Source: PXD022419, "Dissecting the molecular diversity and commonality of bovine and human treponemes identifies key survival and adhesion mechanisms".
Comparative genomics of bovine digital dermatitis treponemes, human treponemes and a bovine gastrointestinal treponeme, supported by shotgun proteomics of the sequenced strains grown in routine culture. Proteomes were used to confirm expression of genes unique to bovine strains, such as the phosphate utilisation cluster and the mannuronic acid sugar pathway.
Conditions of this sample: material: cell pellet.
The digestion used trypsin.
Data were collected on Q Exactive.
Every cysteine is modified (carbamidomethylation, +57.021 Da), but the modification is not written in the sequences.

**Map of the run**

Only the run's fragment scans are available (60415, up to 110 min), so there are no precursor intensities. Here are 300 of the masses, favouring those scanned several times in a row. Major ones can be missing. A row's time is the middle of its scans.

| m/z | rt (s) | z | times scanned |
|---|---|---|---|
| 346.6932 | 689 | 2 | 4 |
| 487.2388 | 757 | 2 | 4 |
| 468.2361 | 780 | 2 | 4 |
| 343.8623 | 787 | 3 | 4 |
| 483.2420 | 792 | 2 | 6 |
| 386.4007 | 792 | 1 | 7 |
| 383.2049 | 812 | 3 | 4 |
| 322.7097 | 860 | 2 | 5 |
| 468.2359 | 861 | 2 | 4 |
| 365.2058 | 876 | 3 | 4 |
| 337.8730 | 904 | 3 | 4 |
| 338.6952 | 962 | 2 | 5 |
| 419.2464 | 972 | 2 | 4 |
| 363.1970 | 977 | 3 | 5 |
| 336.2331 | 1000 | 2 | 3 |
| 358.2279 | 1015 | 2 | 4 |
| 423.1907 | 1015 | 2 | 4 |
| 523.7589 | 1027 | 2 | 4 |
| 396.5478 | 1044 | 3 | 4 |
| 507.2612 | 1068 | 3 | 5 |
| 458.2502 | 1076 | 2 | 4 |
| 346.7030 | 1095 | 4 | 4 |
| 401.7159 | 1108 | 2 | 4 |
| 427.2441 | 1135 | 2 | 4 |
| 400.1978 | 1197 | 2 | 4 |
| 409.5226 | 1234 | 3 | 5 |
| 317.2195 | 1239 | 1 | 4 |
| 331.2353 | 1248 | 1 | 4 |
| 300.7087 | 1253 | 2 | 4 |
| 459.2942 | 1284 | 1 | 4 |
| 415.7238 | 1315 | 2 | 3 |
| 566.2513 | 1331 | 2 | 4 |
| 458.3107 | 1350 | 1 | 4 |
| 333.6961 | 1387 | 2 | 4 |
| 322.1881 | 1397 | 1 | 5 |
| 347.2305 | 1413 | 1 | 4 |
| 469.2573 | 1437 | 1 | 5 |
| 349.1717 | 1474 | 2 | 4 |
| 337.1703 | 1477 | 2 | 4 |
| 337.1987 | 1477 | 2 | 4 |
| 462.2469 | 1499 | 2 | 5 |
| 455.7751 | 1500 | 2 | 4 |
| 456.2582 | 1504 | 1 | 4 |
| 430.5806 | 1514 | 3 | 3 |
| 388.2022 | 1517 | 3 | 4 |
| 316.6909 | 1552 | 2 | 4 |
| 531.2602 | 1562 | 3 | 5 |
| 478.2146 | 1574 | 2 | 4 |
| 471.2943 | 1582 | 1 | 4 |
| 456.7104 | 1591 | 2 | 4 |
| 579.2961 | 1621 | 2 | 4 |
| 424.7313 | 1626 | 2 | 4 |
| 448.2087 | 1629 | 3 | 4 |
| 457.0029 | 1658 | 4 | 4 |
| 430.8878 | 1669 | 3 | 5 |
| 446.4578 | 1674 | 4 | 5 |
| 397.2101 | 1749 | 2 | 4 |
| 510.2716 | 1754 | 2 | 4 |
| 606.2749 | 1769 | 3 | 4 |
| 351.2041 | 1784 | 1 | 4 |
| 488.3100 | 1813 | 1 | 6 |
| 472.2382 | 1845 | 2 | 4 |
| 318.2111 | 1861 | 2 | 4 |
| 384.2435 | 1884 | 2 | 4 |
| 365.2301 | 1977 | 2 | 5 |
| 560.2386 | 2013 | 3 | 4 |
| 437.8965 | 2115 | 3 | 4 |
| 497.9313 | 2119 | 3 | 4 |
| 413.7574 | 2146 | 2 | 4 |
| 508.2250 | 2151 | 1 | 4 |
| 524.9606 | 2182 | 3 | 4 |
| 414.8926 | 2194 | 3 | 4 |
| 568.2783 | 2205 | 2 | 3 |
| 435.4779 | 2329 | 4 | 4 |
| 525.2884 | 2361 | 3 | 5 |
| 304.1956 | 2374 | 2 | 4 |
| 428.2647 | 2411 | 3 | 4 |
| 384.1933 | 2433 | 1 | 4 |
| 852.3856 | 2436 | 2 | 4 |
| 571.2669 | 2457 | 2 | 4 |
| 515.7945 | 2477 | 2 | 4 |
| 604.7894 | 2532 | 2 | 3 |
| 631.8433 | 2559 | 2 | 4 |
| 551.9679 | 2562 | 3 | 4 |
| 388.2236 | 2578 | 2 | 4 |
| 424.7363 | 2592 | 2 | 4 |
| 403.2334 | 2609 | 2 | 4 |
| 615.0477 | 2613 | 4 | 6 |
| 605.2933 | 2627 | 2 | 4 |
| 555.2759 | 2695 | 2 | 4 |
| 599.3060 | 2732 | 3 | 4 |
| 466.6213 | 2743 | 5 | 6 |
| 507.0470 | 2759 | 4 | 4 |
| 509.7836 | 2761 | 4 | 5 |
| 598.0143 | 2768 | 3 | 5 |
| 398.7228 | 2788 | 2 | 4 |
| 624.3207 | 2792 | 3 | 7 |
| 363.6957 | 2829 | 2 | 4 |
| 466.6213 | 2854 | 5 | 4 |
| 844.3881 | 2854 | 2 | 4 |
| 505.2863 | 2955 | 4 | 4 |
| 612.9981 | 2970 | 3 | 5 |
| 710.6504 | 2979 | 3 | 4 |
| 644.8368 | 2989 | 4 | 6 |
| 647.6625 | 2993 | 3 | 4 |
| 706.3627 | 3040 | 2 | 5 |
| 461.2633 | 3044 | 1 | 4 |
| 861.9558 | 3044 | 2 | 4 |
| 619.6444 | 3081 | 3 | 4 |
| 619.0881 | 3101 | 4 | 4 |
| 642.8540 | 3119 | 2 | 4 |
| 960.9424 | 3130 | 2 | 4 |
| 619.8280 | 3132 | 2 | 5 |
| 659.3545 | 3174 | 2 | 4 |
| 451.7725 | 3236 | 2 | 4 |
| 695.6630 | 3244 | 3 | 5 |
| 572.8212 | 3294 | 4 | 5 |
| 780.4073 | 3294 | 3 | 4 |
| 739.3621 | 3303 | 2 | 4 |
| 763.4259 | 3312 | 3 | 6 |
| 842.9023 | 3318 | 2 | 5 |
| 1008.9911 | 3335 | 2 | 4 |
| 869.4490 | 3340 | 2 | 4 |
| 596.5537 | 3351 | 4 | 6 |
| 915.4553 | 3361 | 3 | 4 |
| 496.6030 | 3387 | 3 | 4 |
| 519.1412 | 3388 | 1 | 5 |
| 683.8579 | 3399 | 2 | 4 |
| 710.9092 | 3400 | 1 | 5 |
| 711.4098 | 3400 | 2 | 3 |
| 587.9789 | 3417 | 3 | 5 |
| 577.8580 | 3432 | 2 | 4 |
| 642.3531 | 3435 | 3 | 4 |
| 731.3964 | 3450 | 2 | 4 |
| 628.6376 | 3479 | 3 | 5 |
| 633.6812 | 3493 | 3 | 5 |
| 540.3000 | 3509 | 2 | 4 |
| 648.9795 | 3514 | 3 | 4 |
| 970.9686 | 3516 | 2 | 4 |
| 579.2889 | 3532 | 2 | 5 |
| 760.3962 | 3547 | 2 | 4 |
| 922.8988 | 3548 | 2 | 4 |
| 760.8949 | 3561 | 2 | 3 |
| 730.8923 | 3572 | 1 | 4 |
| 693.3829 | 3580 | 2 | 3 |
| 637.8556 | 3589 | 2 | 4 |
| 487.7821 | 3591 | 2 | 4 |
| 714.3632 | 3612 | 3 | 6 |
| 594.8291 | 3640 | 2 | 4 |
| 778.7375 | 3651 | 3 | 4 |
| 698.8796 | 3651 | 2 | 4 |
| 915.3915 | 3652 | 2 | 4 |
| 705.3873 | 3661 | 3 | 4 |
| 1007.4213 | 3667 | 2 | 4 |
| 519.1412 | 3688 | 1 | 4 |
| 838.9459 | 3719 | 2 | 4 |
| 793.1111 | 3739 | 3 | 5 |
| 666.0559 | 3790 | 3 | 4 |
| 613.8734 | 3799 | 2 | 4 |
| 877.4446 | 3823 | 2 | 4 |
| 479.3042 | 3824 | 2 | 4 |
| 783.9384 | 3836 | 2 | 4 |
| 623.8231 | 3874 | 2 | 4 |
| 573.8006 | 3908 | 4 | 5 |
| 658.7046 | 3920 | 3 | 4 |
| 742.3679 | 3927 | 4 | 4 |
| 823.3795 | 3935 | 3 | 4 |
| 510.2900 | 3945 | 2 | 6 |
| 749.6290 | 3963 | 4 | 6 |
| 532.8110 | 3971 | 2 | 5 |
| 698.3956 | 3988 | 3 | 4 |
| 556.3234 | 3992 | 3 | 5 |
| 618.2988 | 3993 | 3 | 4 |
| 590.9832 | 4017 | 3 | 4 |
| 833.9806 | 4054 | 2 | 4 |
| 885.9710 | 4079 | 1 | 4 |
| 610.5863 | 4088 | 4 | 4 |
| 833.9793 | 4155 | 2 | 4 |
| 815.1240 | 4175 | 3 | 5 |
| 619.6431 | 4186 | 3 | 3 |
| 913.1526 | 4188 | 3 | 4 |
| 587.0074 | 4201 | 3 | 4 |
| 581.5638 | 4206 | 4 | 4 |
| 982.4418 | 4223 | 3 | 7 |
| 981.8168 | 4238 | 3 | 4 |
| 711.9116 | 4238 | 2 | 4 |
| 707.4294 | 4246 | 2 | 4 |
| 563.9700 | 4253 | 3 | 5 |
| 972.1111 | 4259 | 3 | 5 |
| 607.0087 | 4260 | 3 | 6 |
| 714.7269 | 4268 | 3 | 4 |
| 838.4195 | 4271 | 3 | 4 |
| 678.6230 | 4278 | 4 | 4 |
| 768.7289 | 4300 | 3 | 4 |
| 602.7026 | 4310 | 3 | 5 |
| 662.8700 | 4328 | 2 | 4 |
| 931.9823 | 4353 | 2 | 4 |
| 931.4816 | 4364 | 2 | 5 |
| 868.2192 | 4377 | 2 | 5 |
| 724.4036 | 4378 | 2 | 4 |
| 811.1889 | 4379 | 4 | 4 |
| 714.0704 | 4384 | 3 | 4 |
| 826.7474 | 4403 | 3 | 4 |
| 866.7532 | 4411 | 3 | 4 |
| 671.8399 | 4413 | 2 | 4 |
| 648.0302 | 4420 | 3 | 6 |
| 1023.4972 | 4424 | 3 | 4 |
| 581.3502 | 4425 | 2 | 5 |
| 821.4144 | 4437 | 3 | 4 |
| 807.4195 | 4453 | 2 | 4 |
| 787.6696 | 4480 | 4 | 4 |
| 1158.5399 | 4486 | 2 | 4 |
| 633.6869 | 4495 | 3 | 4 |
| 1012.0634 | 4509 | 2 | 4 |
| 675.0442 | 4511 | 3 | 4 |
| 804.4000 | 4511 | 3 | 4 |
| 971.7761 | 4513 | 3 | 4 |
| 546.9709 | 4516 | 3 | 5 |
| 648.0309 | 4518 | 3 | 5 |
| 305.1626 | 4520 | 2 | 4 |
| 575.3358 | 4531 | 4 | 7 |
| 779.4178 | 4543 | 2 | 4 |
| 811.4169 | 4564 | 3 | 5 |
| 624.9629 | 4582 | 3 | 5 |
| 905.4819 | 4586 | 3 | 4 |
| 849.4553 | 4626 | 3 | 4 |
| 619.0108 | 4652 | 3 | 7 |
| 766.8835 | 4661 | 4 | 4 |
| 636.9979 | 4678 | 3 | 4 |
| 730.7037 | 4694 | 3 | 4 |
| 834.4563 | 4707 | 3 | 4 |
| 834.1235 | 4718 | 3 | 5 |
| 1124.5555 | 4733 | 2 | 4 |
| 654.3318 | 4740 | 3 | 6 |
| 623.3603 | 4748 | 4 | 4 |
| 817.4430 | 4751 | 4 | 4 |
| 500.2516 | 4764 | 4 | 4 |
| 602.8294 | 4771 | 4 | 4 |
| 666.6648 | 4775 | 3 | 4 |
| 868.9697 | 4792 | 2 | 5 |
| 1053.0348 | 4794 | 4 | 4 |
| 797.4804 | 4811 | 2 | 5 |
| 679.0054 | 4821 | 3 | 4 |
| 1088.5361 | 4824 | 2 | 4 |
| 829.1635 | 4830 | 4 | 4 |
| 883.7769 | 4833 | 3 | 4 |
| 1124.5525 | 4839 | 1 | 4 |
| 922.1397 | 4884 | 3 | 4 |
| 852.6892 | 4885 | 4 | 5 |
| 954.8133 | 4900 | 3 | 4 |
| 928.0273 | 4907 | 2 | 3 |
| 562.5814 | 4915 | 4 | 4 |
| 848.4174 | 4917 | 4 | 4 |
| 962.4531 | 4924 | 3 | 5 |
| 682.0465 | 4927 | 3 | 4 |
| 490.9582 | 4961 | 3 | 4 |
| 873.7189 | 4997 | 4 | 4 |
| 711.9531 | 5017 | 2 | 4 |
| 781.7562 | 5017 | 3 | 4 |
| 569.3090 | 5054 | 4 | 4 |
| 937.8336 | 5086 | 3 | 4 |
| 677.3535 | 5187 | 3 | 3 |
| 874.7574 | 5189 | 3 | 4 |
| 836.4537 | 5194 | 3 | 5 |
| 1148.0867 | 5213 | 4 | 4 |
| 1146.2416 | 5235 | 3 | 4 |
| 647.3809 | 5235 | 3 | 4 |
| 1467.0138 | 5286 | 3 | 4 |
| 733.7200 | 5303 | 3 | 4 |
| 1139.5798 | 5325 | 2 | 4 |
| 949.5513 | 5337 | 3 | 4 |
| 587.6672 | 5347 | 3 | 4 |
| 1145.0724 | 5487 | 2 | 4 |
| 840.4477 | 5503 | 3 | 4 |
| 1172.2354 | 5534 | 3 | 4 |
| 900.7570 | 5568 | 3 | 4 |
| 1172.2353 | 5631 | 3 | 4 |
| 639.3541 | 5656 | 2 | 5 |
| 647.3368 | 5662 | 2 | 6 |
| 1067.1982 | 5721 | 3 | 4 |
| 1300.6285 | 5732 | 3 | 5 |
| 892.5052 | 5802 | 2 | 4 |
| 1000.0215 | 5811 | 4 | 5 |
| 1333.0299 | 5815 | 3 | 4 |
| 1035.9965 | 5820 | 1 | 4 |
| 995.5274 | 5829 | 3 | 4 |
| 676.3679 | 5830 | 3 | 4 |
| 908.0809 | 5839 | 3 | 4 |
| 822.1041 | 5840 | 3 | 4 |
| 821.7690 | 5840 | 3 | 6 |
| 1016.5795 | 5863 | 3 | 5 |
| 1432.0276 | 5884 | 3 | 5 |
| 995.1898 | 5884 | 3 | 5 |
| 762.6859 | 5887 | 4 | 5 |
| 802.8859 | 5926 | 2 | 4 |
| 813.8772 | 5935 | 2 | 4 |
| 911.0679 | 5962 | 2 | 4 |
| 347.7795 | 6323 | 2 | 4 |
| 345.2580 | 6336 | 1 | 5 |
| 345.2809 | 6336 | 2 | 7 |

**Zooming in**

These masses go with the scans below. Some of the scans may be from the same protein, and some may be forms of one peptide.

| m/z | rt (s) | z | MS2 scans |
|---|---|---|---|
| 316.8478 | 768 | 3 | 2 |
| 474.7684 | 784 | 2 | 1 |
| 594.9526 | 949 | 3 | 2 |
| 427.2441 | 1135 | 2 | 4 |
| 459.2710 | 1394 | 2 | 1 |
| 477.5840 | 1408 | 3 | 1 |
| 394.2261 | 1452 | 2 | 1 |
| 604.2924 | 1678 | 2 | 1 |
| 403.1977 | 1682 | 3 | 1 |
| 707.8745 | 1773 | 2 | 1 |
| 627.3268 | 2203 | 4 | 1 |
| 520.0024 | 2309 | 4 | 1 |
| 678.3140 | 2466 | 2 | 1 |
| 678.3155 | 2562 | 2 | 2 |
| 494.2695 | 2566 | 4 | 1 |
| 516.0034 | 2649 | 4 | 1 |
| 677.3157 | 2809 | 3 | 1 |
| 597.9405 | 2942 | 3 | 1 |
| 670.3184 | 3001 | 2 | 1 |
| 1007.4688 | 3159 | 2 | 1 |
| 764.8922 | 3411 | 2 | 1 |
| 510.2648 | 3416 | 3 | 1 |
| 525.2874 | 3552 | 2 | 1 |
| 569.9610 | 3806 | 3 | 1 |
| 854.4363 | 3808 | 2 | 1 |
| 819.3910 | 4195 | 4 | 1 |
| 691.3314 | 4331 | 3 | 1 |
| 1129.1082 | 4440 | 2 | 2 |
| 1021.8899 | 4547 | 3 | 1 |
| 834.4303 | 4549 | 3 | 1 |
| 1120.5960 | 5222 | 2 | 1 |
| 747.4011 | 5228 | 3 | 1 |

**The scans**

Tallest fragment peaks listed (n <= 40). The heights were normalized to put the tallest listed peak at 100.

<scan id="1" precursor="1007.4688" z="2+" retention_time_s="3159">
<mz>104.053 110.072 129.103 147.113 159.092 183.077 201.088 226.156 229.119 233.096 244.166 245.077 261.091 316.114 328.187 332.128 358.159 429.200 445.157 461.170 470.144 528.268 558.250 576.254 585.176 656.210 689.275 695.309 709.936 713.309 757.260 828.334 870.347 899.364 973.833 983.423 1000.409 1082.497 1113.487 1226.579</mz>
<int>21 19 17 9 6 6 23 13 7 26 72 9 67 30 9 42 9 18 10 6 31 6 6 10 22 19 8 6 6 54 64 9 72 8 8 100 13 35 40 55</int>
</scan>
Peptide: MEAEDLVIITADHGCDPK
Confidence in the match: 99%
Peak identities:
* 104.053 = imm M
* 110.072 = imm H
* 129.103 = y(1)-18
* 147.113 = y(1)
* 183.077 = int(EA-18)
* 201.088 = int(EA)
* 226.156 = y(2)-18
* 229.119 = int(DL)
* 233.096 = a(2)
* 244.166 = y(2)
* 245.077 = int(ED)
* 261.091 = b(2)
* 316.114 = int(AED)
* 328.187 = int(DLV)
* 332.128 = b(3)
* 358.159 = int(EDL)
* 429.200 = int(AEDL)
* 445.157 = int(EAED)
* 461.170 = b(4)
* 470.144 = int(DHGC)
* 576.254 = y(5)
* 689.275 = b(6)
* 713.309 = y(6)
* 828.334 = y(7)
* 899.364 = y(8)
* 1000.409 = y(9)
* 1113.487 = y(10)
* 1226.579 = y(11)

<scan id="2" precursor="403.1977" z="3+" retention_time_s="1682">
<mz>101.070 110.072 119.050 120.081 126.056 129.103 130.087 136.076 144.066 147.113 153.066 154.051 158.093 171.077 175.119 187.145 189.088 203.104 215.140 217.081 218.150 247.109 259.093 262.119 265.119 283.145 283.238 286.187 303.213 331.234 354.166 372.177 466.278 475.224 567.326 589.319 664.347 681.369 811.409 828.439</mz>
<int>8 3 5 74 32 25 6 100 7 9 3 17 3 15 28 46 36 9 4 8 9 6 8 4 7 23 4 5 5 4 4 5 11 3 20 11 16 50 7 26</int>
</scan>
Peptide: SEYFNTYKR
Confidence in the match: 99%
Peak identities:
* 120.081 = imm F
* 136.076 = imm Y
* 158.093 = y(1)-17
* 175.119 = y(1)
* 189.088 = a(2)
* 217.081 = b(2)
* 247.109 = int(TY-18)
* 262.119 = int(FN)
* 265.119 = int(TY)
* 286.187 = y(2)-17
* 303.213 = y(2)
* 466.278 = y(3)
* 567.326 = y(4)
* 664.347 = y(5)-17
* 681.369 = y(5)
* 811.409 = y(6)-17
* 828.439 = y(6)

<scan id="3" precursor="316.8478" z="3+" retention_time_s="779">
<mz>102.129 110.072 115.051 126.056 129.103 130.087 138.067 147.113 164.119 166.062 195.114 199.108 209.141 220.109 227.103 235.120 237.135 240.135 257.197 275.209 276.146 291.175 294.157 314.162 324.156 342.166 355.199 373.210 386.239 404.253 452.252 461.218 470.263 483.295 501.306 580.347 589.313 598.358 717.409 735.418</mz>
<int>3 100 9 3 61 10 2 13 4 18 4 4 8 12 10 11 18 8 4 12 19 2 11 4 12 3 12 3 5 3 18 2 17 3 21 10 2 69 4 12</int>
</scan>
Peptide: GGVHPPEKK
Confidence in the match: 99%
Peak identities:
* 110.072 = imm H
* 115.051 = b(2)
* 129.103 = y(1)-18
* 130.087 = y(1)-17
* 147.113 = y(1)
* 195.114 = int(PP)
* 199.108 = int(PE-28)
* 209.141 = int(VH-28)
* 227.103 = int(PE)
* 235.120 = int(HP)
* 237.135 = int(VH)
* 257.197 = y(2)-18
* 275.209 = y(2)
* 294.157 = int(GVH)
* 324.156 = int(PPE)
* 355.199 = int(PEK)
* 386.239 = y(3)-18
* 404.253 = y(3)
* 452.252 = int(PPEK)
* 461.218 = int(HPPE)
* 483.295 = y(4)-18
* 501.306 = y(4)
* 580.347 = y(5)-18
* 598.358 = y(5)
* 717.409 = y(6)-18
* 735.418 = y(6)

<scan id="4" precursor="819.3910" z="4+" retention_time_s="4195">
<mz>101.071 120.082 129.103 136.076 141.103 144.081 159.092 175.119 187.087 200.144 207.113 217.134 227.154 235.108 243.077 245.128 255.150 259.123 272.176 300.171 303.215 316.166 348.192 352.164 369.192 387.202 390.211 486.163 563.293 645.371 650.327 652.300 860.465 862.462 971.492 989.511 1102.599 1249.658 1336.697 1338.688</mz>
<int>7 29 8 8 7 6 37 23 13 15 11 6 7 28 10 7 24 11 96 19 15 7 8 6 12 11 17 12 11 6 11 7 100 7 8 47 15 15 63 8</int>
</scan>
Peptide: TEFSEASEFDDLLDGLGSSSASTTVNVPDKR
Confidence in the match: 60%
Peak identities:
* 120.082 = imm F
* 175.119 = y(1)
* 303.215 = y(2)
Probably co-isolated: WISFIEPISPAYGR, charge 2, m/z 818.44; its peaks: b(2) 300.171, b(3) 387.202, y(5) 563.293, y(6) 650.327, y(8) 860.465, y(9) 989.511, y(11) 1249.658, y(12) 1336.697

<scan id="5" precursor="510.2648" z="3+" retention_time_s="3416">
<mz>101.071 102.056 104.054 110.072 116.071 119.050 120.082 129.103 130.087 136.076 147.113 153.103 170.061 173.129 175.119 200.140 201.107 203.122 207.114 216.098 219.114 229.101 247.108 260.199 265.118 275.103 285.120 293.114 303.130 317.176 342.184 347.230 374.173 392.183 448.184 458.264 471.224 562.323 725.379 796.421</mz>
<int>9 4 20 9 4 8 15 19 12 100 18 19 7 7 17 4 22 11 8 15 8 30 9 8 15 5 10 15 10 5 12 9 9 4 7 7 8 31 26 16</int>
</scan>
Peptide: EYVPMLAYSQSIK
Confidence in the match: 99%
Peak identities:
* 101.071 = imm Q
* 102.056 = a(1)
* 104.054 = imm M
* 129.103 = y(1)-18
* 130.087 = y(1)-17
* 136.076 = imm Y
* 147.113 = y(1)
* 201.107 = int(PM-28)
* 216.098 = int(SQ)
* 229.101 = int(PM)
* 260.199 = y(2)
* 265.118 = a(2)
* 275.103 = b(2)-18
* 285.120 = int(SQS-18)
* 293.114 = b(2)
* 303.130 = int(SQS)
* 342.184 = int(PML)
* 347.230 = y(3)
* 374.173 = b(3)-18
* 392.183 = b(3)
* 458.264 = y(4)-17
* 471.224 = b(4)-18
* 562.323 = y(5)
* 725.379 = y(6)
* 796.421 = y(7)

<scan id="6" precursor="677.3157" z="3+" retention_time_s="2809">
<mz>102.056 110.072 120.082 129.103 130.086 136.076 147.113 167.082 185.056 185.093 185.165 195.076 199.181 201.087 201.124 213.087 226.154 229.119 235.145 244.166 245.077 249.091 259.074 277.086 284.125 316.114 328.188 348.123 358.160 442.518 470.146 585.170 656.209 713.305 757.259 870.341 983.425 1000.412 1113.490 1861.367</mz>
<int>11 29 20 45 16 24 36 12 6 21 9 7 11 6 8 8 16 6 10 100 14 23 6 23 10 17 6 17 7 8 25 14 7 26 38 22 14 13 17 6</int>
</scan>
Relative to scan 1, this peptide measures about 16.00 Da heavier. Recurring here: scan 1's y(1), y(2), y(6), y(9) and y(10). Moved by the same mass: scan 1's b(2) to 277.086, b(3) to 348.123.
Peptide: M[+15.9949]EAEDLVIITADHGCDPK
Confidence in the match: 90%
Peak identities:
* 102.056 = imm E
* 110.072 = imm H
* 129.103 = y(1)-18
* 130.086 = y(1)-17
* 147.113 = y(1)
* 201.087 = int(EA)
* 201.124 = int(DL-28)
* 213.087 = b(2)-64
* 226.154 = y(2)-18
* 229.119 = int(DL)
* 244.166 = y(2)
* 245.077 = int(ED)
* 249.091 = a(2)
* 259.074 = b(2)-18
* 277.086 = b(2)
* 284.125 = b(3)-64
* 316.114 = int(AED)
* 328.188 = int(DLV)
* 348.123 = b(3)
* 358.160 = int(EDL)
* 470.146 = int(DHGC)
* 713.305 = y(6)
* 1000.412 = y(9)
* 1113.490 = y(10)

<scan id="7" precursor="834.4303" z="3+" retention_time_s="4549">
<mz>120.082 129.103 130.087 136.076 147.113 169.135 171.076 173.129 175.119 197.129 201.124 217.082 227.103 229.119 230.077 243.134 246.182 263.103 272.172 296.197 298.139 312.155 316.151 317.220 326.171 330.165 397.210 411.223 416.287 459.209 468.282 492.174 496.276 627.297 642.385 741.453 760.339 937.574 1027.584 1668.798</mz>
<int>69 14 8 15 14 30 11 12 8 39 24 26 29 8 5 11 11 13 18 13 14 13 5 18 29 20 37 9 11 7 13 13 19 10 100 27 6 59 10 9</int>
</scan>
Peptide: TDIESVDISIFDNDPVVPEVAVK
Confidence in the match: 99%
Peak identities:
* 120.082 = imm F
* 129.103 = y(1)-18
* 130.087 = y(1)-17
* 147.113 = y(1)
* 169.135 = int(PV-28)
* 173.129 = int(IS-28)
* 197.129 = int(PV)
* 201.124 = int(IS)
* 217.082 = b(2)
* 227.103 = int(PE)
* 229.119 = int(DI)
* 230.077 = int(DN)
* 243.134 = int(IE)
* 246.182 = y(2)
* 263.103 = int(FD)
* 296.197 = int(PVV)
* 298.139 = int(ESV-18)
* 312.155 = b(3)-18
* 316.151 = int(ESV)
* 317.220 = y(3)
* 326.171 = int(VPE)
* 330.165 = b(3)
* 397.210 = int(PEVA)
* 411.223 = int(DPVV)
* 416.287 = y(4)
* 459.209 = b(4)
* 492.174 = int(FDND)
* 496.276 = int(PEVAV)
* 627.297 = b(6)-18
* 642.385 = y(6)
* 741.453 = y(7)
* 760.339 = b(7)
* 937.574 = y(9)

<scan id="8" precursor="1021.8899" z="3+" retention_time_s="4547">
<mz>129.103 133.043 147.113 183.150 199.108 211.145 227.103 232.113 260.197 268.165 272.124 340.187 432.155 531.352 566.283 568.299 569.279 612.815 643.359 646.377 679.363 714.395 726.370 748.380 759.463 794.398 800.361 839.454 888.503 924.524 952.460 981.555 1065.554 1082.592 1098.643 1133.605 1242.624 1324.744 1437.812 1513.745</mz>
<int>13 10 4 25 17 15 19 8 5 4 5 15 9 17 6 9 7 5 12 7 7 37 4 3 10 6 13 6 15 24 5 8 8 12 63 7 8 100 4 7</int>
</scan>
Peptide: KPFNGVAPIGTCVGDLIPEPIELDTGIIK
Confidence in the match: 99%
Peak identities:
* 129.103 = y(1)-18
* 133.043 = imm C(cam)
* 147.113 = y(1)
* 183.150 = int(PI-28)
* 199.108 = int(PE-28)
* 211.145 = int(PI)
* 227.103 = int(PE)
* 260.197 = y(2)
* 268.165 = int(VAP)
* 272.124 = int(VGD)
* 340.187 = int(IPE)
* 432.155 = int(CVGD)
* 531.352 = y(5)
* 566.283 = int(PEPIE)
* 568.299 = int(PIELD)
* 612.815 = b(12)-18^2
* 643.359 = b(6)
* 646.377 = y(6)
* 679.363 = int(PEPIEL)
* 714.395 = b(7)
* 748.380 = b(15)-18^2
* 759.463 = y(7)
* 888.503 = y(8)
* 924.524 = b(9)
* 981.555 = b(10)
* 1082.592 = b(11)
* 1098.643 = y(10)
* 1242.624 = b(12)
* 1324.744 = y(12)
* 1437.812 = y(13)
* 1513.745 = b(15)

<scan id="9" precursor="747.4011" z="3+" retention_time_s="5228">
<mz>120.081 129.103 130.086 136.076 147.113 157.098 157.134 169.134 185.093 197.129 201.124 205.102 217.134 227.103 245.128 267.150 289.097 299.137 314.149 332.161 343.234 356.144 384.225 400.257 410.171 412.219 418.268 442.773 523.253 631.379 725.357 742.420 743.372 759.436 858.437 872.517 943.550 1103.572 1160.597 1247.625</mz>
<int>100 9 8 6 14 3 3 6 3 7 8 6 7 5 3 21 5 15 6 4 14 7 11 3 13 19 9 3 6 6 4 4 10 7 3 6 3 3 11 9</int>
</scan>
Peptide: [-17.0265]-QIPSGGLPFSIGCAIQNVGTLK
Confidence in the match: 90%
Peak identities:
* 120.081 = imm F
* 129.103 = y(1)-18
* 130.086 = y(1)-17
* 147.113 = y(1)
* 157.098 = int(VG)
* 185.093 = int(PS)
* 197.129 = a(2)
* 201.124 = y(4)-17^2
* 217.134 = int(PF-28)
* 245.128 = int(PF)
* 289.097 = int(GCA)
* 299.137 = int(PSGG)
* 314.149 = int(PFS-18)
* 332.161 = int(PFS)
* 343.234 = y(3)-18
* 400.257 = y(4)-18
* 412.219 = int(PSGGL)
* 418.268 = y(4)
* 523.253 = b(6)
* 631.379 = y(6)
* 742.420 = y(7)-17
* 759.436 = y(7)
* 872.517 = y(8)
* 943.550 = y(9)
* 1103.572 = y(10)
* 1160.597 = y(11)

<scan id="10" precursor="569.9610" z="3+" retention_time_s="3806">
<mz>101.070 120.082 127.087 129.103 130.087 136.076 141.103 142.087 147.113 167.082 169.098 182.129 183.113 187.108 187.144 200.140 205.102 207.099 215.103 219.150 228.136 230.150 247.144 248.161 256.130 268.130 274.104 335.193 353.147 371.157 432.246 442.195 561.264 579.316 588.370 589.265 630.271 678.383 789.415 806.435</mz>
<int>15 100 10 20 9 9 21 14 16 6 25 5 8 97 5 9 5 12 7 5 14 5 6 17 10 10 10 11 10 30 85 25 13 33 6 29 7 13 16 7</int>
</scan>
Peptide: DVPASDAFVQVFPSTK
Confidence in the match: 99%
Peak identities:
* 101.070 = imm Q
* 120.082 = imm F
* 129.103 = y(1)-18
* 130.087 = y(1)-17
* 141.103 = int(PA-28)
* 147.113 = y(1)
* 169.098 = int(PA)
* 187.108 = a(2)
* 200.140 = int(VQ-28)
* 215.103 = b(2)
* 219.150 = int(FV-28)
* 228.136 = int(VQ)
* 230.150 = y(2)-18
* 247.144 = int(FV)
* 248.161 = y(2)
* 256.130 = int(PAS)
* 274.104 = int(ASD)
* 335.193 = y(3)
* 371.157 = int(PASD)
* 432.246 = y(4)
* 442.195 = int(PASDA)
* 579.316 = y(5)
* 589.265 = int(PASDAF)
* 678.383 = y(6)
* 789.415 = y(7)-17
* 806.435 = y(7)

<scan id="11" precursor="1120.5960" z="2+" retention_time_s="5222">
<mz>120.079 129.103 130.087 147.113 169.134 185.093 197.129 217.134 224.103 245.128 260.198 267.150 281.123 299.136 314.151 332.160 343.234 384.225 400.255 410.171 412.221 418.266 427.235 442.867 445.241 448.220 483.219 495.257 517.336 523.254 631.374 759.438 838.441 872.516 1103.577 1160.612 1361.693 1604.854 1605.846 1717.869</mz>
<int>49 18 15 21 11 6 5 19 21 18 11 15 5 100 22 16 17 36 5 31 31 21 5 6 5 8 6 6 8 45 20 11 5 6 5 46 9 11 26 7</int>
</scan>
Same neutral mass as scan 9, in a different charge state and at about the same time. Recurring here: that scan's b(6), y(1), y(4), y(6), y(7), y(8) and y(11).
Peptide: [-17.0265]-QIPSGGLPFSIGCAIQNVGTLK
Confidence in the match: 99%
Peak identities:
* 120.079 = imm F
* 129.103 = y(1)-18
* 130.087 = y(1)-17
* 147.113 = y(1)
* 185.093 = int(PS)
* 197.129 = a(2)
* 217.134 = int(PF-28)
* 245.128 = int(PF)
* 260.198 = y(2)
* 299.136 = int(PSGG)
* 314.151 = int(PFS-18)
* 332.160 = int(PFS)
* 343.234 = y(3)-18
* 400.255 = y(4)-18
* 412.221 = int(PSGGL)
* 418.266 = y(4)
* 448.220 = b(5)-18
* 495.257 = a(6)
* 517.336 = y(5)
* 523.254 = b(6)
* 631.374 = y(6)
* 759.438 = y(7)
* 872.516 = y(8)
* 1160.612 = y(11)
* 1604.854 = y(15)

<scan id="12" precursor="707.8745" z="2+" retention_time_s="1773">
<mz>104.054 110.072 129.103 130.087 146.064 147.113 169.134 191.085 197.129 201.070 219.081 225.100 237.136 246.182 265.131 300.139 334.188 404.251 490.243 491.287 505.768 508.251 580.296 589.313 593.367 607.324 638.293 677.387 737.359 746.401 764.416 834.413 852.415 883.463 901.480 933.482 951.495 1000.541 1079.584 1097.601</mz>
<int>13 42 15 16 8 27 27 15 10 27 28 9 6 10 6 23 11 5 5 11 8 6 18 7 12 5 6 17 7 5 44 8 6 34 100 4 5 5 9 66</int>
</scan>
Peptide: MSVPVHSSVSGTVK
Confidence in the match: 99%
Peak identities:
* 104.054 = imm M
* 110.072 = imm H
* 129.103 = y(1)-18
* 130.087 = y(1)-17
* 147.113 = y(1)
* 169.134 = int(VP-28)
* 191.085 = a(2)
* 197.129 = int(VP)
* 201.070 = b(2)-18
* 219.081 = b(2)
* 225.100 = int(HS)
* 237.136 = int(VH)
* 246.182 = y(2)
* 300.139 = b(3)-18
* 334.188 = int(PVH)
* 404.251 = y(4)
* 491.287 = y(5)
* 508.251 = int(PVHSS)
* 607.324 = int(PVHSSV)
* 677.387 = y(7)
* 746.401 = y(8)-18
* 764.416 = y(8)
* 883.463 = y(9)-18
* 901.480 = y(9)
* 1000.541 = y(10)
* 1079.584 = y(11)-18
* 1097.601 = y(11)

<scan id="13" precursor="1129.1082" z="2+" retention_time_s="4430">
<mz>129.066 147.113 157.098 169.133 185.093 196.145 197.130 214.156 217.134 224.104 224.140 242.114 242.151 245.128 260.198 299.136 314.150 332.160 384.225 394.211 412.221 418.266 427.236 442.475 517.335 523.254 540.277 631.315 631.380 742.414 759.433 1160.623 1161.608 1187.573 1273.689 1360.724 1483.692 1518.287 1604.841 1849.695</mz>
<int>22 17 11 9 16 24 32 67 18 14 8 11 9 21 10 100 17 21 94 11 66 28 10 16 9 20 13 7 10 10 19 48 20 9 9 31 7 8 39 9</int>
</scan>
Compared with scan 9, this peptide measures about 17.02 Da heavier. The peaks in common include that scan's y(1), y(4), y(6), y(7) and y(11). Shifted by that mass: scan 9's b(6) to 540.277.
Peptide: QIPSGGLPFSIGCAIQNVGTLK
Confidence in the match: 99%
Peak identities:
* 147.113 = y(1)
* 214.156 = a(2)
* 224.104 = int(PSG-18)
* 224.140 = b(2)-18
* 242.114 = int(PSG)
* 242.151 = b(2)
* 260.198 = y(2)
* 299.136 = int(PSGG)
* 314.150 = int(PFS-18)
* 332.160 = int(PFS)
* 412.221 = int(PSGGL)
* 418.266 = y(4)
* 517.335 = y(5)
* 523.254 = b(6)-17
* 540.277 = b(6)
* 631.380 = y(6)
* 742.414 = y(7)-17
* 759.433 = y(7)
* 1160.623 = y(11)
* 1273.689 = y(12)
* 1360.724 = y(13)
* 1604.841 = y(15)

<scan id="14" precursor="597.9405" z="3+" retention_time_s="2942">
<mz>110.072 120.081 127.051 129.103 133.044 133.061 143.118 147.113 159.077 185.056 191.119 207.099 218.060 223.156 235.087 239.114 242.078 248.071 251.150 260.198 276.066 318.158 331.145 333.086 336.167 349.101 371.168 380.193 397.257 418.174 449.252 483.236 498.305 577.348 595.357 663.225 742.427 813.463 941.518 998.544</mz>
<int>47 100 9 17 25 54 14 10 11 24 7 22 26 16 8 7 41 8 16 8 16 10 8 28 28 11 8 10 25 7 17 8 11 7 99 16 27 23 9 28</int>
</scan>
Peptide: DCGICGMGGAAFPTHIK
Confidence in the match: 99%
Peak identities:
* 110.072 = imm H
* 120.081 = imm F
* 129.103 = y(1)-18
* 133.044 = imm C(cam)
* 147.113 = y(1)
* 218.060 = int(CG)
* 223.156 = int(HI-28)
* 239.114 = int(TH)
* 248.071 = a(2)
* 251.150 = int(HI)
* 260.198 = y(2)
* 276.066 = b(2)
* 318.158 = int(PTH-18)
* 331.145 = int(CGI)
* 333.086 = b(3)
* 336.167 = int(PTH)
* 349.101 = int(CGM)
* 397.257 = y(3)
* 449.252 = int(PTHI)
* 483.236 = int(FPTH)
* 498.305 = y(4)
* 577.348 = y(5)-18
* 595.357 = y(5)
* 663.225 = b(6)
* 742.427 = y(6)
* 813.463 = y(7)
* 941.518 = y(9)
* 998.544 = y(10)

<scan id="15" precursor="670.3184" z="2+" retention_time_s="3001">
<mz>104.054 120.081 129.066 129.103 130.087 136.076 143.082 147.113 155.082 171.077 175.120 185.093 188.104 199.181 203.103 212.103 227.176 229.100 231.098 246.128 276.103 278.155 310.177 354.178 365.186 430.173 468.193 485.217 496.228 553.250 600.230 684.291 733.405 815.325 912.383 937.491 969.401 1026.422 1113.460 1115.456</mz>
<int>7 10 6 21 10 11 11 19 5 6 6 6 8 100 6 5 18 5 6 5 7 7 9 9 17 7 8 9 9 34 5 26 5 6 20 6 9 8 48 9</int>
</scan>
Peptide: IISGGPMMGMSMK
Confidence in the match: 99%
Peak identities:
* 104.054 = imm M
* 129.103 = y(1)-18
* 130.087 = y(1)-17
* 147.113 = y(1)
* 155.082 = int(GP)
* 199.181 = a(2)
* 212.103 = int(GGP)
* 227.176 = b(2)
* 229.100 = int(PM)
* 276.103 = int(GMS)
* 278.155 = y(2)
* 365.186 = y(3)
* 496.228 = y(4)
* 553.250 = y(5)
* 684.291 = y(6)
* 815.325 = y(7)
* 912.383 = y(8)
* 969.401 = y(9)
* 1026.422 = y(10)
* 1113.460 = y(11)

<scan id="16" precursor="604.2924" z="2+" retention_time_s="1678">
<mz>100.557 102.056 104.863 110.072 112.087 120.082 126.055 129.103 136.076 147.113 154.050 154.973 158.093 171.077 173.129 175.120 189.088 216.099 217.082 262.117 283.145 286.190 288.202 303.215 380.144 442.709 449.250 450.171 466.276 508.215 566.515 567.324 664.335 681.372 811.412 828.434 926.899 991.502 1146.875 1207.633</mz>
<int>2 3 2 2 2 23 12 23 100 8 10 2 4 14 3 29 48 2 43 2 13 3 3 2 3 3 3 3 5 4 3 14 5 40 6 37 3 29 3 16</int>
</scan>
The same neutral mass as scan 2, at another charge and at about the same time. Recurring here: scan 2's b(2), y(1), y(2), y(3), y(4), y(5) and y(6).
Peptide: SEYFNTYKR
Confidence in the match: 99%
Peak identities:
* 102.056 = imm E
* 112.087 = imm R-17
* 120.082 = imm F
* 136.076 = imm Y
* 158.093 = y(1)-17
* 175.120 = y(1)
* 189.088 = a(2)
* 216.099 = int(NT)
* 217.082 = b(2)
* 262.117 = int(FN)
* 286.190 = y(2)-17
* 303.215 = y(2)
* 380.144 = b(3)
* 449.250 = y(3)-17
* 466.276 = y(3)
* 567.324 = y(4)
* 664.335 = y(5)-17
* 681.372 = y(5)
* 811.412 = y(6)-17
* 828.434 = y(6)
* 991.502 = y(7)

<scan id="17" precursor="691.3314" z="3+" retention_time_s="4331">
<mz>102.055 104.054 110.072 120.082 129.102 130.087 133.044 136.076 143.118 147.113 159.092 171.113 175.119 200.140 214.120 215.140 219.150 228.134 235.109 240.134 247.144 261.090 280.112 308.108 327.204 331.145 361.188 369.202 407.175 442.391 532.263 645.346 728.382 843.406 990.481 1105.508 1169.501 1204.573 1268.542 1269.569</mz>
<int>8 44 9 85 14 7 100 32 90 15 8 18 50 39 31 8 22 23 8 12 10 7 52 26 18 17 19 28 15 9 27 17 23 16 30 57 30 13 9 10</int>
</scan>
Peptide: GLCFVNLVDFDM[+15.9949]LYGHR
Confidence in the match: 90%
Peak identities:
* 104.054 = imm M
* 110.072 = imm H
* 120.082 = imm F
* 133.044 = imm C(cam)
* 136.076 = imm Y
* 143.118 = a(2)
* 171.113 = b(2)
* 175.119 = y(1)
* 200.140 = int(NL-28)
* 214.120 = int(VN)
* 219.150 = int(FV-28)
* 228.134 = int(NL)
* 247.144 = int(FV)
* 280.112 = int(CF-28)
* 308.108 = int(CF)
* 327.204 = int(VNL)
* 331.145 = b(3)
* 361.188 = int(FVN)
* 369.202 = y(3)
* 407.175 = int(CFV)
* 532.263 = y(4)
* 645.346 = y(5)
* 728.382 = y(6)-64
* 843.406 = y(7)-64
* 990.481 = y(8)-64
* 1105.508 = y(9)-64
* 1169.501 = y(9)
* 1204.573 = y(10)-64

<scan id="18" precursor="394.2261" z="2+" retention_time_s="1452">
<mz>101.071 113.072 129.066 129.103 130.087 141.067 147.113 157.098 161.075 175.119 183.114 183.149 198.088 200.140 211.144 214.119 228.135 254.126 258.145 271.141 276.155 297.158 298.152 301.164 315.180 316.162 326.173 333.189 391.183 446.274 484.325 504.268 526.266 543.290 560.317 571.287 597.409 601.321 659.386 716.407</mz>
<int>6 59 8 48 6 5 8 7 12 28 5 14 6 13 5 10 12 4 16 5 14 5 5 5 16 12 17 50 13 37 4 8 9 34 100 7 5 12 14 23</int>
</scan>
Peptide: AGVNLGTR
Confidence in the match: 99%
Peak identities:
* 101.071 = a(2)
* 129.066 = b(2)
* 129.103 = int(GV-28)
* 157.098 = int(GV)
* 175.119 = y(1)
* 200.140 = a(3)
* 214.119 = int(VN)
* 228.135 = b(3)
* 271.141 = int(GVN)
* 315.180 = y(3)-18
* 316.162 = y(3)-17
* 333.189 = y(3)
* 446.274 = y(4)
* 543.290 = y(5)-17
* 560.317 = y(5)
* 659.386 = y(6)
* 716.407 = y(7)

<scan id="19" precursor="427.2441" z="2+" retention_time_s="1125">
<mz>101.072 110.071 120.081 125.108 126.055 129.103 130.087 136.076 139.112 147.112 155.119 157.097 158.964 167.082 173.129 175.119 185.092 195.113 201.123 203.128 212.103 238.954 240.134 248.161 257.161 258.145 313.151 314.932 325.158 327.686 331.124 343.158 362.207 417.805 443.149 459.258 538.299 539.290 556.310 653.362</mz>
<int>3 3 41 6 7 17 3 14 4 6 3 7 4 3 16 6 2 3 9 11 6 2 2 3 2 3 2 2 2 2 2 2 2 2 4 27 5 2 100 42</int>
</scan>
Peptide: LSPPPNTK
Confidence in the match: 99%
Peak identities:
* 129.103 = y(1)-18
* 130.087 = y(1)-17
* 147.112 = y(1)
* 157.097 = int(SP-28)
* 167.082 = int(SP-18)
* 173.129 = a(2)
* 185.092 = int(SP)
* 195.113 = int(PP)
* 201.123 = b(2)
* 212.103 = int(PN)
* 248.161 = y(2)
* 313.151 = int(PNT)
* 362.207 = y(3)
* 459.258 = y(4)
* 538.299 = y(5)-18
* 539.290 = y(5)-17
* 556.310 = y(5)
* 653.362 = y(6)

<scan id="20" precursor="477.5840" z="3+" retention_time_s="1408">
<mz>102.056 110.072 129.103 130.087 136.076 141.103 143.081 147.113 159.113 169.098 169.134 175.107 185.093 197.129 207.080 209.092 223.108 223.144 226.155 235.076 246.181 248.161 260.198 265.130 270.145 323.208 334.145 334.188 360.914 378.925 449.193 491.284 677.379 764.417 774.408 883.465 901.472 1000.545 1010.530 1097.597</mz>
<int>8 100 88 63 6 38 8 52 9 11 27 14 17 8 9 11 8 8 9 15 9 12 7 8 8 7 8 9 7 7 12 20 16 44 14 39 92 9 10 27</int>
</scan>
Against scan 12, the neutral mass is about 16.00 Da heavier. Recurring here: that scan's y(1), y(2), y(5), y(7), y(8), y(9), y(10) and y(11). Moved by the same mass: scan 12's b(2) to 235.076.
Peptide: M[+15.9949]SVPVHSSVSGTVK
Confidence in the match: 99%
Peak identities:
* 110.072 = imm H
* 129.103 = y(1)-18
* 130.087 = y(1)-17
* 147.113 = y(1)
* 169.134 = int(VP-28)
* 197.129 = int(VP)
* 207.080 = a(2)
* 235.076 = b(2)
* 246.181 = y(2)
* 270.145 = b(3)-64
* 334.145 = b(3)
* 334.188 = int(PVH)
* 491.284 = y(5)
* 677.379 = y(7)
* 764.417 = y(8)
* 883.465 = y(9)-18
* 901.472 = y(9)
* 1000.545 = y(10)
* 1097.597 = y(11)

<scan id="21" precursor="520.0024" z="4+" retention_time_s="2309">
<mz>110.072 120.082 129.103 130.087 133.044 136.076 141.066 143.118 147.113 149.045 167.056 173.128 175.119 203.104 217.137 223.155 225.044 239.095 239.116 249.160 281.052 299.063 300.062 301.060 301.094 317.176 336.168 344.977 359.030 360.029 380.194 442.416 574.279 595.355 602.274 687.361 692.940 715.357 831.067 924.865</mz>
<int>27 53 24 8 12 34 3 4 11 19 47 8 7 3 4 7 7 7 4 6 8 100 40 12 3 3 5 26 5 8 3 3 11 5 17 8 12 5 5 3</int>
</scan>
Peptide: IRDCGICGM[+15.9949]GGAAFPTHIK
Confidence in the match: 60%
Peak identities:
* 110.072 = imm H
* 120.082 = imm F
* 129.103 = y(1)-18
* 130.087 = y(1)-17
* 133.044 = imm C(cam)
* 147.113 = y(1)
* 336.168 = int(PTH)
* 574.279 = a(5)
* 595.355 = y(5)
* 602.274 = b(5)
* 687.361 = a(6)
* 715.357 = b(6)

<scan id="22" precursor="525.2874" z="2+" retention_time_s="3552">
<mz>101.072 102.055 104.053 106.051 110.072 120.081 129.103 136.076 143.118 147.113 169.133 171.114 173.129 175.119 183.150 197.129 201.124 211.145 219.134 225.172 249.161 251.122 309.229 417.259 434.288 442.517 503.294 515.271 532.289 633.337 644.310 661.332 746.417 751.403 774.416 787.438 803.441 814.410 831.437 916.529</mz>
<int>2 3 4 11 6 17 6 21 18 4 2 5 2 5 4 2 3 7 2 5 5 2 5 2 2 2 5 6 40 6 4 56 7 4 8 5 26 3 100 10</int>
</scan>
Peptide: RLFDELGIS
Confidence in the match: 99%
Peak identities:
* 102.055 = imm E
* 106.051 = y(1)
* 120.081 = imm F
* 143.118 = int(LG-28)
* 171.114 = int(LG)
* 201.124 = y(2)-18
* 219.134 = y(2)
* 417.259 = b(3)
* 532.289 = b(4)
* 633.337 = a(5)
* 644.310 = b(5)-17
* 661.332 = b(5)
* 746.417 = a(6)
* 774.416 = b(6)
* 803.441 = a(7)
* 814.410 = b(7)-17
* 831.437 = b(7)

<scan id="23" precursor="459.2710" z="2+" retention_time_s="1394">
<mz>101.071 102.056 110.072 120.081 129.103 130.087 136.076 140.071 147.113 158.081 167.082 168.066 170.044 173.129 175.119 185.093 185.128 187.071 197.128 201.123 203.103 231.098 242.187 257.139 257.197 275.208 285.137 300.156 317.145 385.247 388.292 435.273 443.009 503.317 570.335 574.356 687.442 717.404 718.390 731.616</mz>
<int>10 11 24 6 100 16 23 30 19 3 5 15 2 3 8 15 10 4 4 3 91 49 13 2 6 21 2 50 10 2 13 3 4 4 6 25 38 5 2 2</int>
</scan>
Peptide: TELADLKK
Confidence in the match: 99%
Peak identities:
* 102.056 = imm E
* 129.103 = y(1)-18
* 130.087 = y(1)-17
* 147.113 = y(1)
* 185.128 = int(LA)
* 187.071 = int(AD)
* 203.103 = a(2)
* 231.098 = b(2)
* 242.187 = int(LK)
* 257.197 = y(2)-18
* 275.208 = y(2)
* 300.156 = int(LAD)
* 388.292 = y(3)
* 503.317 = y(4)
* 574.356 = y(5)
* 687.442 = y(6)

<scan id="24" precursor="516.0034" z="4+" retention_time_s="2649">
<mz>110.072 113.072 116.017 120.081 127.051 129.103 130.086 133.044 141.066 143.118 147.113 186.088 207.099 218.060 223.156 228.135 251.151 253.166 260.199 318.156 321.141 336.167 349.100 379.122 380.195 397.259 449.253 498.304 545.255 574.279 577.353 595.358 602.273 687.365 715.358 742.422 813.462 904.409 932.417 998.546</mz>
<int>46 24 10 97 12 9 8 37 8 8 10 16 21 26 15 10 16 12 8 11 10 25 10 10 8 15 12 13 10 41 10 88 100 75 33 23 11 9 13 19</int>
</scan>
Against scan 14, the neutral mass is about 269.18 Da heavier. Recurring here: scan 14's y(1), y(2), y(3), y(4), y(5), y(6), y(7) and y(10). Moved by the same mass: that scan's b(2) to 545.255 (b(4) here), b(3) to 602.273 (b(5) here), b(6) to 932.417 (b(8) here).
Peptide: IRDCGICGMGGAAFPTHIK
Confidence in the match: 99%
Peak identities:
* 110.072 = imm H
* 120.081 = imm F
* 129.103 = y(1)-18
* 130.086 = y(1)-17
* 133.044 = imm C(cam)
* 147.113 = y(1)
* 186.088 = int(GGA)
* 218.060 = int(CG)
* 223.156 = int(HI-28)
* 251.151 = int(HI)
* 253.166 = b(2)-17
* 260.199 = y(2)
* 318.156 = int(PTH-18)
* 336.167 = int(PTH)
* 349.100 = int(CGM)
* 397.259 = y(3)
* 449.253 = int(PTHI)
* 498.304 = y(4)
* 545.255 = b(4)
* 574.279 = a(5)
* 577.353 = y(5)-18
* 595.358 = y(5)
* 602.273 = b(5)
* 687.365 = a(6)
* 715.358 = b(6)
* 742.422 = y(6)
* 813.462 = y(7)
* 932.417 = b(8)
* 998.546 = y(10)

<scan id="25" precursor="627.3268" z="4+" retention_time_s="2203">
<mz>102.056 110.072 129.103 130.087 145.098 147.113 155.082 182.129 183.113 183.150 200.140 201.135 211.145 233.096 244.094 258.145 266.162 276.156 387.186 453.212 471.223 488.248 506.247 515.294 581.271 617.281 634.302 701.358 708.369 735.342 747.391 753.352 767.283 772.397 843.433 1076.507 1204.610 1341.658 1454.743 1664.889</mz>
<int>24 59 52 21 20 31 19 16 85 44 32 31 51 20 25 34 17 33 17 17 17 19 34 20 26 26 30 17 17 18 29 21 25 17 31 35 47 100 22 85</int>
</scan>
Peptide: QVNEQATAPLIHKDDVIQTEEK
Confidence in the match: 99%
Peak identities:
* 102.056 = imm E
* 110.072 = imm H
* 129.103 = y(1)-18
* 130.087 = y(1)-17
* 147.113 = y(1)
* 183.150 = int(PL-28)
* 200.140 = a(2)
* 211.145 = int(PL)
* 244.094 = int(NE)
* 258.145 = y(2)-18
* 266.162 = int(HK)
* 276.156 = y(2)
* 387.186 = y(3)-18
* 453.212 = b(4)-18
* 471.223 = b(4)
* 506.247 = y(4)
* 581.271 = b(5)-18
* 617.281 = y(5)-17
* 634.302 = y(5)
* 701.358 = b(19)^3
* 747.391 = y(6)
* 753.352 = b(7)-18
* 1076.507 = y(9)
* 1204.610 = y(10)
* 1341.658 = y(11)
* 1454.743 = y(12)
* 1664.889 = y(14)

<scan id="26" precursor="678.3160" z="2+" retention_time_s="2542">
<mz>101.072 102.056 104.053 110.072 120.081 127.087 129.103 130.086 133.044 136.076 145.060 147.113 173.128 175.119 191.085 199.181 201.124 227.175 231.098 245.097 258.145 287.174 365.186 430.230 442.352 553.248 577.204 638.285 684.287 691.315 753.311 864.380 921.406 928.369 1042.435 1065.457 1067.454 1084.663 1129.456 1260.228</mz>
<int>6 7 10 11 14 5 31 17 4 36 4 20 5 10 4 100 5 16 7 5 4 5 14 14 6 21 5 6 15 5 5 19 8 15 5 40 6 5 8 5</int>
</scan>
Against scan 15, the neutral mass is about 16.00 Da heavier. Recurring here: that scan's b(2), y(1), y(3), y(5) and y(6). Moved by the same mass: scan 15's y(8) to 928.369, y(11) to 1129.456.
Peptide: IISGGPM[+15.9949]MGMSMK
Confidence in the match: 95%
Peak identities:
* 104.053 = imm M
* 129.103 = y(1)-18
* 130.086 = y(1)-17
* 145.060 = int(SG)
* 147.113 = y(1)
* 173.128 = int(IS-28)
* 199.181 = a(2)
* 201.124 = int(IS)
* 227.175 = b(2)
* 245.097 = int(PM[+15.9949])
* 258.145 = int(ISG)
* 365.186 = y(3)
* 553.248 = y(5)
* 684.287 = y(6)
* 864.380 = y(8)-64
* 921.406 = y(9)-64
* 928.369 = y(8)
* 1065.457 = y(11)-64
* 1129.456 = y(11)

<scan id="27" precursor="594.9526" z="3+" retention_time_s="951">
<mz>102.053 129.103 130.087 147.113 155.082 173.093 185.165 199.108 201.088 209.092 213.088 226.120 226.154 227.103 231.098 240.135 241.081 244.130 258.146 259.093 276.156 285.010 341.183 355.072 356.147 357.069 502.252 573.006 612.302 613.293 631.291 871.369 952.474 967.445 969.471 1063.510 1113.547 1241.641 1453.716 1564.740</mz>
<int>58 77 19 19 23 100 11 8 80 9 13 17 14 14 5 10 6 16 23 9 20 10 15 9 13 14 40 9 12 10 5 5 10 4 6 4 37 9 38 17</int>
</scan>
Peptide: AEEPDKPKQEEPEEK
Confidence in the match: 99%
Peak identities:
* 129.103 = y(1)-18
* 130.087 = y(1)-17
* 147.113 = y(1)
* 173.093 = a(2)
* 199.108 = int(EP-28)
* 201.088 = b(2)
* 209.092 = int(EP-18)
* 213.088 = int(PD)
* 226.154 = int(KP)
* 227.103 = int(EP)
* 231.098 = int(EE-28)
* 241.081 = int(EE-18)
* 244.130 = int(DK)
* 258.146 = y(2)-18
* 259.093 = int(EE)
* 276.156 = y(2)
* 341.183 = int(PDK)
* 356.147 = int(EEP)
* 502.252 = y(4)
* 612.302 = int(PKQEE)
* 631.291 = y(5)
* 871.369 = y(7)-17
* 1113.547 = y(9)
* 1241.641 = y(10)
* 1453.716 = y(12)
* 1564.740 = y(13)-18

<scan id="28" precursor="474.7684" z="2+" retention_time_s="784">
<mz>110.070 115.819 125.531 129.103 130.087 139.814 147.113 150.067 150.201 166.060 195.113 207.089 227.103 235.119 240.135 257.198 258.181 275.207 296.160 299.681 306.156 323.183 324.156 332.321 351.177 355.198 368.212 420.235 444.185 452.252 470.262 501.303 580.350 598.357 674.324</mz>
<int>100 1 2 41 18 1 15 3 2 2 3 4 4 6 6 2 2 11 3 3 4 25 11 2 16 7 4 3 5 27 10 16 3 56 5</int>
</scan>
The same neutral mass as scan 3, in a different charge state and at about the same time. Shared peaks include that scan's y(1), y(2), y(4) and y(5).
Peptide: GGVHPPEKK
Confidence in the match: 99%
Peak identities:
* 110.070 = imm H
* 129.103 = y(1)-18
* 130.087 = y(1)-17
* 147.113 = y(1)
* 195.113 = int(PP)
* 227.103 = int(PE)
* 235.119 = int(HP)
* 257.198 = y(2)-18
* 258.181 = y(2)-17
* 275.207 = y(2)
* 299.681 = y(5)^2
* 323.183 = a(4)
* 324.156 = int(PPE)
* 351.177 = b(4)
* 355.198 = int(PEK)
* 368.212 = y(6)^2
* 452.252 = int(PPEK)
* 501.303 = y(4)
* 580.350 = y(5)-18
* 598.357 = y(5)
* 674.324 = b(7)

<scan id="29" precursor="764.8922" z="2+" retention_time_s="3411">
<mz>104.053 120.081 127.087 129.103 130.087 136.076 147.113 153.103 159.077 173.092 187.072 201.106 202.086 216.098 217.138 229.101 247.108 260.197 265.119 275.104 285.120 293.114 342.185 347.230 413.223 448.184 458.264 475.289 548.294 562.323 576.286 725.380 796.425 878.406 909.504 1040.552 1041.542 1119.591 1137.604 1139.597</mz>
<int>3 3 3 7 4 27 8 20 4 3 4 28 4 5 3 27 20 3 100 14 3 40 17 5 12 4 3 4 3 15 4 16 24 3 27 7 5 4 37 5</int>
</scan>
The same neutral mass as scan 5, in a different charge state and at about the same time. Shared peaks include scan 5's b(2), y(1), y(2), y(3), y(5), y(6) and y(7).
Peptide: EYVPMLAYSQSIK
Confidence in the match: 99%
Peak identities:
* 104.053 = imm M
* 129.103 = y(1)-18
* 130.087 = y(1)-17
* 136.076 = imm Y
* 147.113 = y(1)
* 201.106 = int(PM-28)
* 216.098 = int(SQ)
* 229.101 = int(PM)
* 260.197 = y(2)
* 265.119 = a(2)
* 275.104 = b(2)-18
* 293.114 = b(2)
* 342.185 = int(PML)
* 347.230 = y(3)
* 413.223 = int(PMLA)
* 458.264 = y(4)-17
* 475.289 = y(4)
* 562.323 = y(5)
* 576.286 = int(PMLAY)
* 725.380 = y(6)
* 796.425 = y(7)
* 909.504 = y(8)
* 1040.552 = y(9)
* 1119.591 = y(10)-18
* 1137.604 = y(10)

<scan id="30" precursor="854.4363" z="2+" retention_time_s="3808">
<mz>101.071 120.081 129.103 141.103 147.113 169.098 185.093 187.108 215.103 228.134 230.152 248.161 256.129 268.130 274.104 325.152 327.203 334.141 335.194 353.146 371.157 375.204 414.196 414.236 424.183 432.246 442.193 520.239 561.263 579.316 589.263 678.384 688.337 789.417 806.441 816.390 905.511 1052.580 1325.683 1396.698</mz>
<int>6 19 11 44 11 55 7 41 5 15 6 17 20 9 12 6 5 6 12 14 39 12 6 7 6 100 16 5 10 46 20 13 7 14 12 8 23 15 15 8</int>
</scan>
The same neutral mass as scan 10, in a different charge state and at about the same time. Recurring here: scan 10's b(2), y(1), y(2), y(3), y(4), y(5), y(6) and y(7).
Peptide: DVPASDAFVQVFPSTK
Confidence in the match: 99%
Peak identities:
* 101.071 = imm Q
* 120.081 = imm F
* 129.103 = y(1)-18
* 141.103 = int(PA-28)
* 147.113 = y(1)
* 169.098 = int(PA)
* 185.093 = int(PS)
* 187.108 = a(2)
* 215.103 = b(2)
* 228.134 = int(VQ)
* 230.152 = y(2)-18
* 248.161 = y(2)
* 256.129 = int(PAS)
* 274.104 = int(ASD)
* 327.203 = int(VQV)
* 334.141 = int(DAF)
* 335.194 = y(3)
* 371.157 = int(PASD)
* 375.204 = int(FVQ)
* 414.236 = y(4)-18
* 432.246 = y(4)
* 442.193 = int(PASDA)
* 579.316 = y(5)
* 589.263 = int(PASDAF)
* 678.384 = y(6)
* 789.417 = y(7)-17
* 806.441 = y(7)
* 905.511 = y(8)
* 1052.580 = y(9)
* 1325.683 = y(12)

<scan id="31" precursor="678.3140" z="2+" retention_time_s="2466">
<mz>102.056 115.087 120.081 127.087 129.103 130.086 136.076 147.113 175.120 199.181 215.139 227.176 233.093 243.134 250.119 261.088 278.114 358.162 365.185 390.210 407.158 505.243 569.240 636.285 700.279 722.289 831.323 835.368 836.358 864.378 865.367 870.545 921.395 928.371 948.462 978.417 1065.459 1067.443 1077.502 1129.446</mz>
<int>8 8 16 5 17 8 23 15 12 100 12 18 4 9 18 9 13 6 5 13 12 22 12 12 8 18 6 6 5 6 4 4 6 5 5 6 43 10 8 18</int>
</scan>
The same precursor as scan 26. A modification may sit on another residue here, which would move the fragments between the two sites. The peaks in common include scan 26's b(2), y(1), y(3), y(8) and y(11).
Peptide: IISGGPMMGM[+15.9949]SMK
Confidence in the match: 95%
Peak identities:
* 129.103 = y(1)-18
* 130.086 = y(1)-17
* 147.113 = y(1)
* 199.181 = a(2)
* 227.176 = b(2)
* 365.185 = y(3)
* 407.158 = y(7)-18^2
* 505.243 = y(5)-64
* 569.240 = y(5)
* 636.285 = y(6)-64
* 700.279 = y(6)
* 831.323 = y(7)
* 864.378 = y(8)-64
* 921.395 = y(9)-64
* 928.371 = y(8)
* 978.417 = y(10)-64
* 1129.446 = y(11)

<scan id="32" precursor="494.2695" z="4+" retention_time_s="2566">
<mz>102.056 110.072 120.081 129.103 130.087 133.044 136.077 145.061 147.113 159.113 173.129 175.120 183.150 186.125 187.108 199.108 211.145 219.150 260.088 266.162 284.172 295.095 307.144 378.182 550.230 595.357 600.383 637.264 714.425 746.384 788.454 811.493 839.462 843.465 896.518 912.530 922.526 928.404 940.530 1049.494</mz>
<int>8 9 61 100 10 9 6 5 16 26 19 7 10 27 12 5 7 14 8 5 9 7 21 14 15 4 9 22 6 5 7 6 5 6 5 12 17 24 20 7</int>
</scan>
Peptide: LGKPLIDRPFTVSGDACK
Confidence in the match: 90%
Peak identities:
* 120.081 = imm F
* 129.103 = y(1)-18
* 130.087 = y(1)-17
* 133.044 = imm C(cam)
* 147.113 = y(1)
* 260.088 = int(SGD)
* 307.144 = y(2)
* 378.182 = y(3)
* 550.230 = y(5)
* 595.357 = int(PLIDR)
* 637.264 = y(6)

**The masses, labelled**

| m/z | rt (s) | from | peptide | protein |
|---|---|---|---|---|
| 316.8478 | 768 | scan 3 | GGVHPPEKK | rnfC |
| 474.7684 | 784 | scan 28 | GGVHPPEKK | rnfC |
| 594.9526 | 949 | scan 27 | AEEPDKPKQEEPEEK | Uncharacterized protein (A0A0B7GVH1) |
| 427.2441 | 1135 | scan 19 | LSPPPNTK | rnfC |
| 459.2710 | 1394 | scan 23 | TELADLKK | Uncharacterized protein (A0A0B7GVH1) |
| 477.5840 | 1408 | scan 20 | M[+15.9949]SVPVHSSVSGTVK | rnfC |
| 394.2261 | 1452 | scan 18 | AGVNLGTR | deoB |
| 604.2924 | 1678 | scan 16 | SEYFNTYKR | Uncharacterized protein (A0A0B7GVH1) |
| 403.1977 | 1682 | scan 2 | SEYFNTYKR | Uncharacterized protein (A0A0B7GVH1) |
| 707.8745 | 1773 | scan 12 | MSVPVHSSVSGTVK | rnfC |
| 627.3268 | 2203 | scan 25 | QVNEQATAPLIHKDDVIQTEEK | Uncharacterized protein (A0A0B7GVH1) |
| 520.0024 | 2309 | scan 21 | IRDCGICGM[+15.9949]GGAAFPTHIK (uncertain) | rnfC, if the peptide is right |
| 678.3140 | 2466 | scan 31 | IISGGPMMGM[+15.9949]SMK | rnfC |
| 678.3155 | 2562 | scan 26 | IISGGPM[+15.9949]MGMSMK | rnfC |
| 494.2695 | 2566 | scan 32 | LGKPLIDRPFTVSGDACK | rnfC |
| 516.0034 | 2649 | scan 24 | IRDCGICGMGGAAFPTHIK | rnfC |
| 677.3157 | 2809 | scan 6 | M[+15.9949]EAEDLVIITADHGCDPK | deoB |
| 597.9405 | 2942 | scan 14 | DCGICGMGGAAFPTHIK | rnfC |
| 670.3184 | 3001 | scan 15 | IISGGPMMGMSMK | rnfC |
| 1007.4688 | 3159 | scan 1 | MEAEDLVIITADHGCDPK | deoB |
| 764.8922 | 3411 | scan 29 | EYVPMLAYSQSIK | deoB |
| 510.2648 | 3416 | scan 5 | EYVPMLAYSQSIK | deoB |
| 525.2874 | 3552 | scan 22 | RLFDELGIS | Uncharacterized protein (A0A0B7GVH1) |
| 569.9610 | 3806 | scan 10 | DVPASDAFVQVFPSTK | rnfC |
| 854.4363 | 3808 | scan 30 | DVPASDAFVQVFPSTK | rnfC |
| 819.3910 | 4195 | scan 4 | TEFSEASEFDDLLDGLGSSSASTTVNVPDKR (uncertain) | Uncharacterized protein (A0A0B7GVH1), if the peptide is right |
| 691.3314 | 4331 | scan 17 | GLCFVNLVDFDM[+15.9949]LYGHR | deoB |
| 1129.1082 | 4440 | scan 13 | QIPSGGLPFSIGCAIQNVGTLK | rnfC |
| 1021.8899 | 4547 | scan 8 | KPFNGVAPIGTCVGDLIPEPIELDTGIIK | rnfC |
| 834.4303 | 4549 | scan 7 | TDIESVDISIFDNDPVVPEVAVK | Uncharacterized protein (A0A0B7GVH1) |
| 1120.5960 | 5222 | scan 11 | [-17.0265]-QIPSGGLPFSIGCAIQNVGTLK | rnfC |
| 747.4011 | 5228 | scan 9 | [-17.0265]-QIPSGGLPFSIGCAIQNVGTLK | rnfC |

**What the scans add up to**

- Scans 1, 5, 6, 17, 18 and 29: 4 peptides of Phosphopentomutase (deoB, A0AAE6M909, Treponema phagedenis). These scans cover residues 272-288, 312-329 and 338-358 of its 390 residues.
- Scans 2, 7, 16, 22, 23, 25 and 27: 6 peptides of Uncharacterized protein (FUT82_10830, A0A0B7GVH1, Treponema phagedenis). These scans cover residues 280-317, 384-413 and 676-692 of its 692 residues. Scan 4 may belong here too.
- Scans 3, 8, 9, 10, 11, 12, 13, 14, 15, 19, 20, 24, 26, 28, 30, 31 and 32: 10 peptides of Ion-translocating oxidoreductase complex subunit C (rnfC, A0A0B7GX01, Treponema phagedenis). These scans cover residues 8-32, 68-81, 127-153, 257-278 and 286-345 of its 473 residues. Scan 21 may belong here too.